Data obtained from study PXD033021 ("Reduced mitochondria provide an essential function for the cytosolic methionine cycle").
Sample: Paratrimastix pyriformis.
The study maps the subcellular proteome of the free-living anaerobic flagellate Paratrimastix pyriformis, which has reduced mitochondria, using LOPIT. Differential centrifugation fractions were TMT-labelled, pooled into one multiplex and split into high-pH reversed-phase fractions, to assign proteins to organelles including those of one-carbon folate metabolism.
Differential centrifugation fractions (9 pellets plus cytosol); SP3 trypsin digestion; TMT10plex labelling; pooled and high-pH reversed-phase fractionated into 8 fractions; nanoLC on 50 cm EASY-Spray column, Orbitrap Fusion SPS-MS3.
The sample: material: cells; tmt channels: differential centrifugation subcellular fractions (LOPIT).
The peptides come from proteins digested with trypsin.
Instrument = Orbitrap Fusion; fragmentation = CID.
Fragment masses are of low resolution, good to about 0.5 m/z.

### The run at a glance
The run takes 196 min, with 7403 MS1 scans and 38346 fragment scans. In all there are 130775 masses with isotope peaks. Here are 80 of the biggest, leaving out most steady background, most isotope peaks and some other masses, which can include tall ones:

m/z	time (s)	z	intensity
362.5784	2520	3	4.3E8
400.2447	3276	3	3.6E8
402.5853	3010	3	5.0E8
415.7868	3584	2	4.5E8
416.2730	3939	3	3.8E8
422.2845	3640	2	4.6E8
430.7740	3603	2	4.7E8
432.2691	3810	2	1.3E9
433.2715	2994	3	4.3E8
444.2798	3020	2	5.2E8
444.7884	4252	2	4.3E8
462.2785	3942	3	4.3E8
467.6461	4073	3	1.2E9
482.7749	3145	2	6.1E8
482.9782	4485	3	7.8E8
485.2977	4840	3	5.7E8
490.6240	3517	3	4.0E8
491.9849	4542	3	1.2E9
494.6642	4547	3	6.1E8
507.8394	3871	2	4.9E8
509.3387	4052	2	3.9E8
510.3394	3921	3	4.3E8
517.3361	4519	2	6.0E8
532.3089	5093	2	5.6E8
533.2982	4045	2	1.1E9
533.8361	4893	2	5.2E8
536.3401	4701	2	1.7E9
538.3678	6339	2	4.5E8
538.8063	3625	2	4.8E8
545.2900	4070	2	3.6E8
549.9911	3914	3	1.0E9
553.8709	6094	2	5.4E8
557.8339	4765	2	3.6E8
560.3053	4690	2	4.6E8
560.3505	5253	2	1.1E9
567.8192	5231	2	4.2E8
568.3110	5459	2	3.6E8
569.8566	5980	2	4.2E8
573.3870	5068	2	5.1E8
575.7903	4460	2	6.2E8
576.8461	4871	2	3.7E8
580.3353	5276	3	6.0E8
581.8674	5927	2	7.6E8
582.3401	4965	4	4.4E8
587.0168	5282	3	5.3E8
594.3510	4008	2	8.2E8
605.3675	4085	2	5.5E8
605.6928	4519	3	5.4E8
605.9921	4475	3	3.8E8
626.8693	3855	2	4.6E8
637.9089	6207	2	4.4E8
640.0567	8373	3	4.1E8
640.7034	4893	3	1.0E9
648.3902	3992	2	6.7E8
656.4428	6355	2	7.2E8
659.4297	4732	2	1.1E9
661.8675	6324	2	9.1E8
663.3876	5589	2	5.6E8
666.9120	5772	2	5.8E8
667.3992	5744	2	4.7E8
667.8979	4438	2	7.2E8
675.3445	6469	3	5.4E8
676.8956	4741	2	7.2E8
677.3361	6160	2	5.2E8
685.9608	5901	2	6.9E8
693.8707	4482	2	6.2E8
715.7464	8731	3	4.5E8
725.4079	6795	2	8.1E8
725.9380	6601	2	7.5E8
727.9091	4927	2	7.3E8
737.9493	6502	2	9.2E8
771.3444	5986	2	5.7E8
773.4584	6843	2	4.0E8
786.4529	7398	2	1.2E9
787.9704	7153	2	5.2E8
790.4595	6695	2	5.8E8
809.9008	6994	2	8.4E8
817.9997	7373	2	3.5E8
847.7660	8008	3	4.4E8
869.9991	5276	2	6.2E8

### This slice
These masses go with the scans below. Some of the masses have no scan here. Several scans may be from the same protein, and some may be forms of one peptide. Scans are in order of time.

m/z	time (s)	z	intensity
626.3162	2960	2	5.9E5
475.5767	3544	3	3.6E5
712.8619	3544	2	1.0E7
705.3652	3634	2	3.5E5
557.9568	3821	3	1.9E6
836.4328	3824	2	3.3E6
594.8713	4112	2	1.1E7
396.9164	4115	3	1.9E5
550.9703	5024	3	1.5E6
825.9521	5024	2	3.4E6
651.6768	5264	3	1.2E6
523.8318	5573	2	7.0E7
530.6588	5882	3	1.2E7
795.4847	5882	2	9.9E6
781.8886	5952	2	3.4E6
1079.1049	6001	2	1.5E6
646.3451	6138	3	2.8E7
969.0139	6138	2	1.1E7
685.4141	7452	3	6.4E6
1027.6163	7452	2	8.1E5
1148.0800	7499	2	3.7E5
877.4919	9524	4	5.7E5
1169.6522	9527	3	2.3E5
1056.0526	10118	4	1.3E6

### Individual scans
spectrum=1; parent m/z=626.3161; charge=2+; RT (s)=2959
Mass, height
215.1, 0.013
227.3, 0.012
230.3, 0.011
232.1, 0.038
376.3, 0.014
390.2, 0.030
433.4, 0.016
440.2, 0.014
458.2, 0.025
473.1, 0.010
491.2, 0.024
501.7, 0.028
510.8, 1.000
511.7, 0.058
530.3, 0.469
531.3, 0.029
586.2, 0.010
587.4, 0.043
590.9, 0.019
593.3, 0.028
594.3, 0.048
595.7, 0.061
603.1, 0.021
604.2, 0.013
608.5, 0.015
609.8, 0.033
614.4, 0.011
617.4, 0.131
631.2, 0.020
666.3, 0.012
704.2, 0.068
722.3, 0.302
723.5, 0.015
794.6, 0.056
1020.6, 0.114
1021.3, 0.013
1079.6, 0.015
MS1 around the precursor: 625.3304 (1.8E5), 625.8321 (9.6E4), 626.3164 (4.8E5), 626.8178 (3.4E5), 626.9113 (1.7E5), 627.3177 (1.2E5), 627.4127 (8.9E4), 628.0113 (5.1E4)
Peptide candidates:
1. AC[+57.0215]PEYTPGK[+229.1629]: 0.99
From: Tenascin (PAPYR_951, A0ABQ8UT77)
Annotated peaks:
376.3	y1 +K[+229.1629]
530.3	y3 +PG
794.6	y5 +YT
1020.6	y7 +PE
510.8	y7++
232.1	b2 +AC[+57.0215]
458.2	b4 +PE
722.3	b6 +YT
440.2	b4-H2O
704.2	b6-H2O
593.3	a5
617.4	prec-H2O++
531.3	y3 iso1
723.5	b6 iso1

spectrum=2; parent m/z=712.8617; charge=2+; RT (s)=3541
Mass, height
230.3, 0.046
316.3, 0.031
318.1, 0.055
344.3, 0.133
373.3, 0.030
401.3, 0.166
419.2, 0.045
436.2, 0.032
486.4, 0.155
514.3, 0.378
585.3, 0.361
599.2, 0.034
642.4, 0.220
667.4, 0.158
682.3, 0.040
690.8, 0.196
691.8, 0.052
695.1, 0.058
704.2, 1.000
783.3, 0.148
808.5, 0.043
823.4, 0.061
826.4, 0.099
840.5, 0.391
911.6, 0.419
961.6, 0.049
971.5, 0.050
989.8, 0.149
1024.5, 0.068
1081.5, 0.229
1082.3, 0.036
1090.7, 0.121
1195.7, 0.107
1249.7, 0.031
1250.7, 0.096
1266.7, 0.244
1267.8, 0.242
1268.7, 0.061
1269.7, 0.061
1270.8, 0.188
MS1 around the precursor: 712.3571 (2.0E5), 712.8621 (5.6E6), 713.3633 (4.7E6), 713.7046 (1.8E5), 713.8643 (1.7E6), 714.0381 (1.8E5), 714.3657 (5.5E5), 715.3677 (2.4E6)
Peptide candidates:
1. [+229.1629]-NGLAGPSYTC[+57.0215]R: 0.99
From: Tenascin (PAPYR_951, A0ABQ8UT77)
Annotated peaks:
436.2	y3 +TC[+57.0215]R
599.2	y4 +Y
783.3	y6 +PS
840.5	y7 +G
911.6	y8 +A
1024.5	y9 +L
1081.5	y10 +G
344.3	b1 +[+229.1629]-N
401.3	b2 +G
514.3	b3 +L
585.3	b4 +A
642.4	b5 +G
826.4	b7 +PS
989.8	b8 +Y
1090.7	b9 +T
1250.7	b10 +C[+57.0215]
318.1	y2-NH3
419.2	y3-NH3
823.4	y7-NH3
808.5	b7-H2O
971.5	b8-H2O
316.3	a1
373.3	a2
486.4	a3
961.6	a8
704.2	prec-H2O++

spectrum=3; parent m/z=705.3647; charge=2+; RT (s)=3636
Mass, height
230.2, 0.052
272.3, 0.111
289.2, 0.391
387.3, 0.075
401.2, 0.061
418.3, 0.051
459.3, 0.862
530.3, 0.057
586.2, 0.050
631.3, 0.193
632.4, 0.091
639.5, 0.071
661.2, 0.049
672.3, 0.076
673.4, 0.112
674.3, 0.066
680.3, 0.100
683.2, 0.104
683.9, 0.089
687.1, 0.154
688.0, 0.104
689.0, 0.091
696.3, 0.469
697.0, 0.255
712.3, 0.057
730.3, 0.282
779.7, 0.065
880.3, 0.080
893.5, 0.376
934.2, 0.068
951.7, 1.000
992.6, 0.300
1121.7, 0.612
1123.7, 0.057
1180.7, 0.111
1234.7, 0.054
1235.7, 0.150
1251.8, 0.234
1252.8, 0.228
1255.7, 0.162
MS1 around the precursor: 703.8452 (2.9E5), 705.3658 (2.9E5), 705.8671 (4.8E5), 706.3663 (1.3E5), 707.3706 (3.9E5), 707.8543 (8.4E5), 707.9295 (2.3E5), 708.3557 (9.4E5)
Peptide candidates:
1. [+229.1629]-GGDATVYVENR: 0.99
From: Tenascin (PAPYR_951, A0ABQ8UT77)
Annotated peaks:
289.2	y2 +NR
418.3	y3 +E
680.3	y5 +YV
779.7	y6 +V
951.7	y8 +AT
1123.7	y10 +GD
459.3	b3 +[+229.1629]-GGD
530.3	b4 +A
631.3	b5 +T
730.3	b6 +V
893.5	b7 +Y
992.6	b8 +V
1121.7	b9 +E
1235.7	b10 +N
272.3	y2-NH3
401.2	y3-NH3
712.3	b6-H2O
696.3	prec-H2O++
632.4	b5 iso1

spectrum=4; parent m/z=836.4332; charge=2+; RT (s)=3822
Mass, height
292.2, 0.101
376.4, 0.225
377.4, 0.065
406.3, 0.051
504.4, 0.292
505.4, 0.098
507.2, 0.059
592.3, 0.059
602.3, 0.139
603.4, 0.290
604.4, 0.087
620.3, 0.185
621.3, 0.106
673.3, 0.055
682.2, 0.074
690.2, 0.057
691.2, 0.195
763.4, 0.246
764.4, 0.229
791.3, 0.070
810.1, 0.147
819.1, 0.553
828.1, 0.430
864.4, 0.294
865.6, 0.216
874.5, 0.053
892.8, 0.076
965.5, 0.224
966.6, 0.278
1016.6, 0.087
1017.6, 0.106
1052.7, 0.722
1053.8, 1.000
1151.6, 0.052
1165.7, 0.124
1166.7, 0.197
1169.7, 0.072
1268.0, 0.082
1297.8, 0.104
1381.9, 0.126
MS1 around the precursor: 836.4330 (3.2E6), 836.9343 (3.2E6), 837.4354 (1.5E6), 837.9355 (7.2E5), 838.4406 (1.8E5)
Peptide candidates:
1. YQNTLSTTC[+57.0215]VQK[+229.1629]: 0.99
From: Tenascin (PAPYR_951, A0ABQ8UT77)
Annotated peaks:
376.4	y1 +K[+229.1629]
504.4	y2 +Q
603.4	y3 +V
763.4	y4 +C[+57.0215]
864.4	y5 +T
965.5	y6 +T
1052.7	y7 +S
1165.7	y8 +L
691.2	y10++ +NT
292.2	b2 +YQ
406.3	b3 +N
507.2	b4 +T
620.3	b5 +L
602.3	b5-H2O
690.2	b6-NH3
791.3	b7-NH3
1151.6	b10-NH3
592.3	a5
377.4	y1 iso1
505.4	y2 iso1
604.4	y3 iso1

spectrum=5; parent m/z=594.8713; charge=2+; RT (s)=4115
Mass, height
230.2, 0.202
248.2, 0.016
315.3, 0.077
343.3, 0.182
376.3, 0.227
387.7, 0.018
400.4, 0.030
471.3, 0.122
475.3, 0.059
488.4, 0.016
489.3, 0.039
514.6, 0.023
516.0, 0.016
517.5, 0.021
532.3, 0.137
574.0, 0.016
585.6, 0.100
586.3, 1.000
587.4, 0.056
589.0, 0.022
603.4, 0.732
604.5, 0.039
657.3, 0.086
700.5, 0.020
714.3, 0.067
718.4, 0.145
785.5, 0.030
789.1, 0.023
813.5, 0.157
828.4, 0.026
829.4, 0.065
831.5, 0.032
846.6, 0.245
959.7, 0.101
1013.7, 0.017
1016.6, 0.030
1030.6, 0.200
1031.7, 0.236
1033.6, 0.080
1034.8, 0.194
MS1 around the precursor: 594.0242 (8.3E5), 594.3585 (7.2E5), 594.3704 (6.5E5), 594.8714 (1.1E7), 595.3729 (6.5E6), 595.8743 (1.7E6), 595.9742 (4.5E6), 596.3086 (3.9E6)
Peptide candidates:
1. [+229.1629]-LQDAGVK[+229.1629]: 0.99
From: Tenascin (PAPYR_951, A0ABQ8UT77)
Annotated peaks:
376.3	y1 +K[+229.1629]
475.3	y2 +V
532.3	y3 +G
603.4	y4 +A
718.4	y5 +D
846.6	y6 +Q
343.3	b1 +[+229.1629]-L
471.3	b2 +Q
586.3	b3 +D
657.3	b4 +A
714.3	b5 +G
813.5	b6 +V
700.5	y5-H2O
828.4	y6-H2O
829.4	y6-NH3
315.3	a1
785.5	a6
587.4	b3 iso1
604.5	y4 iso1

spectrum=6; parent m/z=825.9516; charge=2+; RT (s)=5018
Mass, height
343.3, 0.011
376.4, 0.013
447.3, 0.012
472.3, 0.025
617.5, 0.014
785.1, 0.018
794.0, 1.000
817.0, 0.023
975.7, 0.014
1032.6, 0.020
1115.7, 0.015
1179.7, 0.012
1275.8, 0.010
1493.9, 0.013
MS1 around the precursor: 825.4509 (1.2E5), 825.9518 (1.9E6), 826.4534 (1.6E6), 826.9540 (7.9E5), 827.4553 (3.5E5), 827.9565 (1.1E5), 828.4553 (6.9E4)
Peptide candidates:
1. [+229.1629]-LEM[+15.9949]GPC[+57.0215]TGLAK[+229.1629]: 0.90
From: Tenascin (PAPYR_951, A0ABQ8UT77)
Annotated peaks:
376.4	y1 +K[+229.1629]
447.3	y2 +A
617.5	y4 +GL
1032.6	y8
1179.7	y9 +M[+15.9949]
343.3	b1 +[+229.1629]-L
472.3	b2 +E
817.0	prec-H2O++

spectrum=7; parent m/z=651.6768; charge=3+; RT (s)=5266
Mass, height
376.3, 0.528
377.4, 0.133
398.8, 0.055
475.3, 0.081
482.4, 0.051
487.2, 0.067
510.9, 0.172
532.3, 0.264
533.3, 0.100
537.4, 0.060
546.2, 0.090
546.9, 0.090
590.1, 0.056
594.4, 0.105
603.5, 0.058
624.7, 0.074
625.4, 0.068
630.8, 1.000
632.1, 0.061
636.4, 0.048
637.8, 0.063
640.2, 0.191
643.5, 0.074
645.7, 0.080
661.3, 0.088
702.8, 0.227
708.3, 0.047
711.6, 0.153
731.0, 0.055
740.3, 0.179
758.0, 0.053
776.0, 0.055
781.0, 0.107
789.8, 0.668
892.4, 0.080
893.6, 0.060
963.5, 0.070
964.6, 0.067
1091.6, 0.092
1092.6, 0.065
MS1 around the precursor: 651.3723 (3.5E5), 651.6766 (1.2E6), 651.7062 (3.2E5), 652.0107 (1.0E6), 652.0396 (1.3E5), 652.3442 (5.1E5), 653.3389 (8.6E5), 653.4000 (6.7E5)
Peptide candidates:
1. [+229.1629]-WTM[+15.9949]EVAGANSEGVK[+229.1629]: 0.98
From: Tenascin (PAPYR_951, A0ABQ8UT77)
Annotated peaks:
376.3	y1 +K[+229.1629]
475.3	y2 +V
532.3	y3 +G
661.3	y4 +E
892.4	b5
963.5	b6 +A
510.9	b7++ +G
1091.6	b8 +A
546.2	b8++
603.5	b9++ +N
711.6	b11++ +SE
740.3	b12++ +G
789.8	b13++ +V
643.5	y4-H2O
537.4	b8-H2O++
594.4	b9-H2O++
637.8	b10-H2O++
377.4	y1 iso1
533.3	y3 iso1
1092.6	b8 iso1

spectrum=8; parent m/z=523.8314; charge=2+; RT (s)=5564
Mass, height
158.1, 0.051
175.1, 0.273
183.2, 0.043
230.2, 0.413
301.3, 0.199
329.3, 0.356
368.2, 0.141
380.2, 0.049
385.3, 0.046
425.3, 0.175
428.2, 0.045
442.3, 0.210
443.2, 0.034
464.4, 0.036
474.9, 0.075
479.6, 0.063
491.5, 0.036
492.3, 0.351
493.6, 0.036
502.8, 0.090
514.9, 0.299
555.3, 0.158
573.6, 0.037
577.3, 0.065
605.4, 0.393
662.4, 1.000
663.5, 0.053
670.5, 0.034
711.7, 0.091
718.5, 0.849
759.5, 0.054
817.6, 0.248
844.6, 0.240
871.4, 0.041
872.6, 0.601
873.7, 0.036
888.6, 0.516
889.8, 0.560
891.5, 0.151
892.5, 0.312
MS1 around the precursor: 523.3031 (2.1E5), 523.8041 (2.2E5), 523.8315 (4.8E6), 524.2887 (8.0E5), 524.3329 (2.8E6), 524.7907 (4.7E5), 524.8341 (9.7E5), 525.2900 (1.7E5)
Peptide candidates:
1. [+229.1629]-VYLGPLR: 0.99
From: Tenascin (PAPYR_951, A0ABQ8UT77)
Annotated peaks:
175.1	y1 +R
385.3	y3 +PL
442.3	y4 +G
555.3	y5 +L
718.5	y6 +Y
329.3	b1 +[+229.1629]-V
492.3	b2 +Y
605.4	b3 +L
662.4	b4 +G
759.5	b5 +P
872.6	b6 +L
158.1	y1-NH3
368.2	y3-NH3
425.3	y4-NH3
301.3	a1
464.4	a2
577.3	a3
844.6	a6
514.9	prec-H2O++
443.2	y4 iso1
663.5	b4 iso1
873.7	b6 iso1

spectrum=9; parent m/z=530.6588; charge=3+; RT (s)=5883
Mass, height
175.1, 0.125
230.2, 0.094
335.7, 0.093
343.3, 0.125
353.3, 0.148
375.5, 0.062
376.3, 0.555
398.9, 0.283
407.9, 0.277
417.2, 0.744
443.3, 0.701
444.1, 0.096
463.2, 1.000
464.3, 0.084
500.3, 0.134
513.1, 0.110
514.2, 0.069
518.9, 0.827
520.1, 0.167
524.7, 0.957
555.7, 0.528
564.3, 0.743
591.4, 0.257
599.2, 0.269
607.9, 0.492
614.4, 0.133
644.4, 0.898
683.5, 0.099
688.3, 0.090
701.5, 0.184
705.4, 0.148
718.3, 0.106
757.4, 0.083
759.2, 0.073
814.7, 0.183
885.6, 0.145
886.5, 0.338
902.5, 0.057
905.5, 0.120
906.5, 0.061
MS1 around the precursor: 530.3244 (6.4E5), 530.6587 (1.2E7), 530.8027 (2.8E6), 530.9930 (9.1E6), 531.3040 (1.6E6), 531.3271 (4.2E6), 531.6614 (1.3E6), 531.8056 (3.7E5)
Peptide candidates:
1. [+229.1629]-LTVASLANGASK[+229.1629]: 0.99
From: Tenascin (PAPYR_951, A0ABQ8UT77)
Annotated peaks:
376.3	y1 +K[+229.1629]
463.2	y2 +S
591.4	y4 +GA
705.4	y5 +N
353.3	y5++
343.3	b1 +[+229.1629]-L
614.4	b4 +TVA
701.5	b5 +S
407.9	b6++ +L
885.6	b7 +A
443.3	b7++
500.3	b8++ +N
564.3	b10++ +GA
607.9	b11++ +S
688.3	y5-NH3
683.5	b5-H2O
398.9	b6-H2O++
464.3	y2 iso1

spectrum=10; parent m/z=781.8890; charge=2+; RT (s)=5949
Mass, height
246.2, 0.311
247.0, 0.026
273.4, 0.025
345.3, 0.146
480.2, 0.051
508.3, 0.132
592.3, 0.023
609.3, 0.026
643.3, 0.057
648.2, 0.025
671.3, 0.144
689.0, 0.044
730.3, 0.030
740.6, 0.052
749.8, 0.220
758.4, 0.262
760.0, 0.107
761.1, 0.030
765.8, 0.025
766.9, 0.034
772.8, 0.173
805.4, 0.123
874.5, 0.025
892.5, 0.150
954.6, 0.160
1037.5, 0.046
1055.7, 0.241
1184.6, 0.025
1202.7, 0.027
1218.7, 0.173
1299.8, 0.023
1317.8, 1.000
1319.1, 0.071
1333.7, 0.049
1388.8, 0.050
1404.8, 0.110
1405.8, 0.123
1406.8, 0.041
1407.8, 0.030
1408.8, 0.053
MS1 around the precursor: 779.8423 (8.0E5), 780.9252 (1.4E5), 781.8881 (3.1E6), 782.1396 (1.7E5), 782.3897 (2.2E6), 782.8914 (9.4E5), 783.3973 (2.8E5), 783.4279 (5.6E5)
Peptide candidates:
1. [+229.1629]-DYYSPVTFDAR: 0.99
From: Tenascin (PAPYR_951, A0ABQ8UT77)
Annotated peaks:
246.2	y2 +AR
609.3	y5 +TFD
805.4	y7 +PV
892.5	y8 +S
1218.7	y10 +YY
345.3	b1 +[+229.1629]-D
671.3	b3 +YY
758.4	b4 +S
954.6	b6 +PV
1202.7	b8 +TF
1317.8	b9 +D
1388.8	b10 +A
592.3	y5-NH3
874.5	y8-H2O
740.6	b4-H2O
1184.6	b8-H2O
1299.8	b9-H2O
480.2	a2
643.3	a3
730.3	a4
508.3	y4 or b2
1055.7	y9 or b7
772.8	prec-H2O++

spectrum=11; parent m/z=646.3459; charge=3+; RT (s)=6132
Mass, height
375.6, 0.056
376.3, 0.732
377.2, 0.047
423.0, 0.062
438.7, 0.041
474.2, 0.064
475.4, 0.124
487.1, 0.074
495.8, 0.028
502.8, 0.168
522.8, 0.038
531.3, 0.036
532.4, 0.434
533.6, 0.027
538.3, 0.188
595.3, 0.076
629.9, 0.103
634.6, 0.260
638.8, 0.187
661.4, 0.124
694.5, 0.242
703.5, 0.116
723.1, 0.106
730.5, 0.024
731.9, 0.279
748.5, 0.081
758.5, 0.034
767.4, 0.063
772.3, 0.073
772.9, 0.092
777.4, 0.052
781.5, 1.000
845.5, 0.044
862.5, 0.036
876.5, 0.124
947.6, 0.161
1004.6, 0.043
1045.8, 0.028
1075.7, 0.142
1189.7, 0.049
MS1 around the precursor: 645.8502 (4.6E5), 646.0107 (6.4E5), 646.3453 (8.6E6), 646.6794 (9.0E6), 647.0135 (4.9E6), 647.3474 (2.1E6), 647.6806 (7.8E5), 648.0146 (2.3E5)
Against scan 7, the neutral mass is about 15.99 Da lighter. Recurring here: that scan's y1, y2, y3 and y4. Moved by the same mass, divided by the ion's charge: that scan's b5 to 876.5, b6 to 947.6, b7++ to 502.8, b8 to 1075.7, b8++ to 538.3.
Peptide candidates:
1. [+229.1629]-WTMEVAGANSEGVK[+229.1629]: 0.99
From: Tenascin (PAPYR_951, A0ABQ8UT77)
Annotated peaks:
376.3	y1 +K[+229.1629]
475.4	y2 +V
532.4	y3 +G
661.4	y4 +E
748.5	y5 +S
862.5	y6 +N
495.8	y8++ +GA
531.3	y9++ +A
777.4	b4
876.5	b5 +V
947.6	b6 +A
1004.6	b7 +G
502.8	b7++
1075.7	b8 +A
538.3	b8++
1189.7	b9 +N
595.3	b9++
638.8	b10++ +S
703.5	b11++ +E
731.9	b12++ +G
781.5	b13++ +V
730.5	y5-H2O
845.5	y6-NH3
629.9	b10-H2O++
694.5	b11-H2O++
723.1	b12-H2O++
377.2	y1 iso1
533.6	y3 iso1

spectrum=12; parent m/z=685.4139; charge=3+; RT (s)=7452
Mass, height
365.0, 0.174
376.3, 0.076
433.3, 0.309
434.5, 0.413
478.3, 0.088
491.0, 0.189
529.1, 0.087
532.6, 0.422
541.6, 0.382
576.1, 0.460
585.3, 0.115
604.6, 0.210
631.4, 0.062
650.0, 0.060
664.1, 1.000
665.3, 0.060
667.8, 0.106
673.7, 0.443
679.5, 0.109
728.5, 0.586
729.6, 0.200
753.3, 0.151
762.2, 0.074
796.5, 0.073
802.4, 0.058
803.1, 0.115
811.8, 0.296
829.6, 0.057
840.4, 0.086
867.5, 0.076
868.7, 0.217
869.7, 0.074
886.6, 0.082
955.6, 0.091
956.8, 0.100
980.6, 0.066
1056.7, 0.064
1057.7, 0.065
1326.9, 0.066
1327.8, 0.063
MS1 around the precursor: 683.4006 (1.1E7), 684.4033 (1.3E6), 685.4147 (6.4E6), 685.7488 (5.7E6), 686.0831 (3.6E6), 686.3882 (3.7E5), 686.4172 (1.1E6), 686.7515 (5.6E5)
Peptide candidates:
1. [+229.1629]-AIPDAVALTSGTPVVGK[+229.1629]: 0.99
From: Tenascin (PAPYR_951, A0ABQ8UT77)
Annotated peaks:
376.3	y1 +K[+229.1629]
433.3	y2 +G
631.4	y4 +VV
728.5	y5 +P
365.0	y5++
829.6	y6 +T
886.6	y7 +G
796.5	b6
867.5	b7 +A
434.5	b7++
980.6	b8 +L
491.0	b8++
541.6	b9++ +T
1326.9	b12 +SGT
664.1	b12++
762.2	b14++ +PV
811.8	b15++ +V
840.4	b16++ +G
955.6	y8-H2O
478.3	y8-H2O++
1056.7	y9-H2O
1057.7	y9-NH3
529.1	y9-H2O++
576.1	b10-H2O++
604.6	b11-H2O++
753.3	b14-H2O++
802.4	b15-H2O++
532.6	y3 or b9-H2O++
868.7	y7-H2O or y16-H2O++
729.6	y5 iso1
1327.8	b12 iso1

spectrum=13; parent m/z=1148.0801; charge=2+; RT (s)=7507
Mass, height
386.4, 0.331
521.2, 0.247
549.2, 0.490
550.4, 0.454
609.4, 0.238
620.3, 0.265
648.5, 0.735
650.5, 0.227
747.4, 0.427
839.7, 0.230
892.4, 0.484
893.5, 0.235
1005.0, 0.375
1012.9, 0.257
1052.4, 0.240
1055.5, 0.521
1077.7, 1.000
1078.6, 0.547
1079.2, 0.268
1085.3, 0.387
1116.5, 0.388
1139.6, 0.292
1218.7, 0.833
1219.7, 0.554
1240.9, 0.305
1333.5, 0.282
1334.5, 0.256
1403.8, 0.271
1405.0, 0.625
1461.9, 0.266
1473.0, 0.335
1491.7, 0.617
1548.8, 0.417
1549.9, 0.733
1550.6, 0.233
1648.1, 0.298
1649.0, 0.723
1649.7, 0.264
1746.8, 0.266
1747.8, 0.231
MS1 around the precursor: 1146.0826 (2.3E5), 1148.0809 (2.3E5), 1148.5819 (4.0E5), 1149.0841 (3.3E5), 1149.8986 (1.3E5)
Relative to scan 10, the neutral mass is about 732.38 Da heavier. Recurring here: that scan's y5, y8 and y10. Moved by the same mass: scan 10's b1 to 1077.7 (b8 here), b3 to 1403.8 (b10 here).
Peptide candidates:
1. [+229.1629]-GVYVVSQDYYSPVTFDAR: 0.99
From: Tenascin (PAPYR_951, A0ABQ8UT77)
Annotated peaks:
609.4	y5
892.4	y8 +SPV
1055.5	y9 +Y
1218.7	y10 +Y
1333.5	y11 +D
1461.9	y12 +Q
1548.8	y13 +S
1648.1	y14 +V
1746.8	y15 +V
1005.0	y17++ +VY
386.4	b2 +[+229.1629]-GV
549.2	b3 +Y
648.5	b4 +V
747.4	b5 +V
1077.7	b8 +SQD
1240.9	b9 +Y
1403.8	b10 +Y
521.2	a3
620.3	a4
893.5	y8 iso1
1078.6	b8 iso1
1219.7	y10 iso1
1334.5	y11 iso1
1747.8	y15 iso1

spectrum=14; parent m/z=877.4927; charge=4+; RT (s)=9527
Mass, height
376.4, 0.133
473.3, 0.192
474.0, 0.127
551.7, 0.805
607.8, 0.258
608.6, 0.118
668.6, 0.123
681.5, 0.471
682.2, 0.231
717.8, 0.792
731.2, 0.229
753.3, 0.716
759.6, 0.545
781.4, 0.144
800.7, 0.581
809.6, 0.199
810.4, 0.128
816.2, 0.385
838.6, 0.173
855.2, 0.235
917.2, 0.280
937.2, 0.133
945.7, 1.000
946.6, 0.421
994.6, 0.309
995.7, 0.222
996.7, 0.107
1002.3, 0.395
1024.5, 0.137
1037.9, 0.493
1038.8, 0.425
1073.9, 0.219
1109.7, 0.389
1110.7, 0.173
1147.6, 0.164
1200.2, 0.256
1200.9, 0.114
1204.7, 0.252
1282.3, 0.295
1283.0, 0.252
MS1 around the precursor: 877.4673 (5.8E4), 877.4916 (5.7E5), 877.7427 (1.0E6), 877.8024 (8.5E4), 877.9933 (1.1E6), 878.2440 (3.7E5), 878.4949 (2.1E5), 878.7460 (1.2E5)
Peptide candidates:
1. [+229.1629]-FYQINVDPNIALGSDLGVFLRPTQGSVK[+229.1629]: 0.99
From: Tenascin (PAPYR_951, A0ABQ8UT77)
Annotated peaks:
376.4	y1 +K[+229.1629]
473.3	y7++
551.7	y8++ +R
681.5	y10++ +FL
731.2	y11++ +V
759.6	y12++ +G
816.2	y13++ +L
917.2	y15++ +SD
1002.3	y17++ +LG
1037.9	y18++ +A
781.4	b4
994.6	b6 +NV
1109.7	b7 +D
809.6	b12++
1024.5	b17++
1073.9	b18++ +V
1147.6	b19++ +F
668.6	b3 or y17+++
945.7	y7 or y16++
1110.7	b7 iso1

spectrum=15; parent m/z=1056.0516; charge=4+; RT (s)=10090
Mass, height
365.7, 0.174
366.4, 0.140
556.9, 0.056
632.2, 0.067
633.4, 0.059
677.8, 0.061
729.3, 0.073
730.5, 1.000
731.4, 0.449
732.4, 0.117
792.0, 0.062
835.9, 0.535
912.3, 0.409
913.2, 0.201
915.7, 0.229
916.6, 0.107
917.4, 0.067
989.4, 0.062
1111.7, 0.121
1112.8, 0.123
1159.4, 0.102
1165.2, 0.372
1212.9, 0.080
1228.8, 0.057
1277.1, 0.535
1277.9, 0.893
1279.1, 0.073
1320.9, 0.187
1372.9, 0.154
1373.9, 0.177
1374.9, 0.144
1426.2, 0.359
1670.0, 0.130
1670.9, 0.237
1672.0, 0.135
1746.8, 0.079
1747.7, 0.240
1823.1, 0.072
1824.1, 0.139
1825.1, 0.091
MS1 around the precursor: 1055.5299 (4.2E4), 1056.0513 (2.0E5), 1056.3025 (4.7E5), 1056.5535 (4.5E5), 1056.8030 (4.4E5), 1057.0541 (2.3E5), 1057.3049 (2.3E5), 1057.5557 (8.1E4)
Peptide candidates:
1. [+229.1629]-VWLDTAPVTC[+57.0215]PLSPPSAPIATVTSFNYYNVPPC[+57.0215]K[+229.1629]: 0.60
From: Tenascin (PAPYR_951, A0ABQ8UT77), if the peptide is right
Annotated peaks:
730.5	y4
365.7	y4++
1277.1	y21++
915.7	b6
1111.7	b8 +PV
1212.9	b9 +T
1372.9	b10 +C[+57.0215]
792.0	b12++ +PL
1670.0	b13 +S
1746.8	b30++
731.4	y4 iso1
916.6	b6 iso1

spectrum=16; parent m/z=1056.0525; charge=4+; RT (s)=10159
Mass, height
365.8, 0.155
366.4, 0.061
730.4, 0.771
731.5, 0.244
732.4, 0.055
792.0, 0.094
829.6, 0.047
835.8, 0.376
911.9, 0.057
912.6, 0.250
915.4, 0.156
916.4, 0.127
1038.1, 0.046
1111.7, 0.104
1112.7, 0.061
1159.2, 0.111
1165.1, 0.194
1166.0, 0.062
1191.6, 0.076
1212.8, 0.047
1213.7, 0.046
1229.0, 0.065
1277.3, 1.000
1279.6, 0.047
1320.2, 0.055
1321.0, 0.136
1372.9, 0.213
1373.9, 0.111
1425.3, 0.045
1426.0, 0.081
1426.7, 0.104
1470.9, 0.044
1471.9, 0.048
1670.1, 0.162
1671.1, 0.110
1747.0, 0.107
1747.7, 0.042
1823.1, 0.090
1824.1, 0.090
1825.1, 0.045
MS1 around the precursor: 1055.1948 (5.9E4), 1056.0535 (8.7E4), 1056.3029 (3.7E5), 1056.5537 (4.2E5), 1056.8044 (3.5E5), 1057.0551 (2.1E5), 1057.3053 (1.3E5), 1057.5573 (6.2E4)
Peptide candidates:
1. [+229.1629]-VWLDTAPVTC[+57.0215]PLSPPSAPIATVTSFNYYNVPPC[+57.0215]K[+229.1629]: 0.60
From: Tenascin (PAPYR_951, A0ABQ8UT77), if the peptide is right
Annotated peaks:
730.4	y4
365.8	y4++
829.6	y5 +V
1320.2	y22++
1425.3	y24++ +PL
915.4	b6
1111.7	b8 +PV
1212.8	b9 +T
1372.9	b10 +C[+57.0215]
792.0	b12++ +PL
1670.1	b13 +S
835.8	b13++
731.5	y4 iso1
1112.7	b8 iso1
1373.9	b10 iso1
1671.1	b13 iso1

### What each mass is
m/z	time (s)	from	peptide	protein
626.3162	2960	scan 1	AC[+57.0215]PEYTPGK[+229.1629]	Tenascin (A0ABQ8UT77)
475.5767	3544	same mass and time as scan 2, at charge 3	[+229.1629]-NGLAGPSYTC[+57.0215]R	Tenascin (A0ABQ8UT77)
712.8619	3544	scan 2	[+229.1629]-NGLAGPSYTC[+57.0215]R	Tenascin (A0ABQ8UT77)
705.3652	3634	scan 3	[+229.1629]-GGDATVYVENR	Tenascin (A0ABQ8UT77)
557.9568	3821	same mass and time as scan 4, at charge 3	YQNTLSTTC[+57.0215]VQK[+229.1629]	Tenascin (A0ABQ8UT77)
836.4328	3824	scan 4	YQNTLSTTC[+57.0215]VQK[+229.1629]	Tenascin (A0ABQ8UT77)
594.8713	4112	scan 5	[+229.1629]-LQDAGVK[+229.1629]	Tenascin (A0ABQ8UT77)
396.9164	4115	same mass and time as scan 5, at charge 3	[+229.1629]-LQDAGVK[+229.1629]	Tenascin (A0ABQ8UT77)
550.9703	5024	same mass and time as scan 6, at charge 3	[+229.1629]-LEM[+15.9949]GPC[+57.0215]TGLAK[+229.1629]	Tenascin (A0ABQ8UT77)
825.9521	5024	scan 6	[+229.1629]-LEM[+15.9949]GPC[+57.0215]TGLAK[+229.1629]	Tenascin (A0ABQ8UT77)
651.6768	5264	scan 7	[+229.1629]-WTM[+15.9949]EVAGANSEGVK[+229.1629]	Tenascin (A0ABQ8UT77)
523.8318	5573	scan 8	[+229.1629]-VYLGPLR	Tenascin (A0ABQ8UT77)
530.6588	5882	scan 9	[+229.1629]-LTVASLANGASK[+229.1629]	Tenascin (A0ABQ8UT77)
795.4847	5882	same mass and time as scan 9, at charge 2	[+229.1629]-LTVASLANGASK[+229.1629]	Tenascin (A0ABQ8UT77)
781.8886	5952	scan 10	[+229.1629]-DYYSPVTFDAR	Tenascin (A0ABQ8UT77)
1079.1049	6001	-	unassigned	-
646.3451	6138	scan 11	[+229.1629]-WTMEVAGANSEGVK[+229.1629]	Tenascin (A0ABQ8UT77)
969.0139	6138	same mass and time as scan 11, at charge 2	[+229.1629]-WTMEVAGANSEGVK[+229.1629]	Tenascin (A0ABQ8UT77)
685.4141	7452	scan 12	[+229.1629]-AIPDAVALTSGTPVVGK[+229.1629]	Tenascin (A0ABQ8UT77)
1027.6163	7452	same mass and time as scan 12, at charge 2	[+229.1629]-AIPDAVALTSGTPVVGK[+229.1629]	Tenascin (A0ABQ8UT77)
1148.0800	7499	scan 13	[+229.1629]-GVYVVSQDYYSPVTFDAR	Tenascin (A0ABQ8UT77)
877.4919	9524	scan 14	[+229.1629]-FYQINVDPNIALGSDLGVFLRPTQGSVK[+229.1629]	Tenascin (A0ABQ8UT77)
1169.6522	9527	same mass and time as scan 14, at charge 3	[+229.1629]-FYQINVDPNIALGSDLGVFLRPTQGSVK[+229.1629]	Tenascin (A0ABQ8UT77)
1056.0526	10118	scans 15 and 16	[+229.1629]-VWLDTAPVTC[+57.0215]PLSPPSAPIATVTSFNYYNVPPC[+57.0215]K[+229.1629] (uncertain)	Tenascin (A0ABQ8UT77), if the peptide is right

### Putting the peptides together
- Scans 1, 2, 3, 4, 5, 6, 7, 8, 9, 10, 11, 12, 13 and 14: 13 peptides of Tenascin (PAPYR_951, A0ABQ8UT77). These scans cover residues 745-762, 825-835, 894-910, 945-951, 1068-1078, 1094-1105, 1333-1353, 1491-1499, 1614-1624 and 1664-1703 of its 3574 residues. Scans 15 and 16 may belong here too.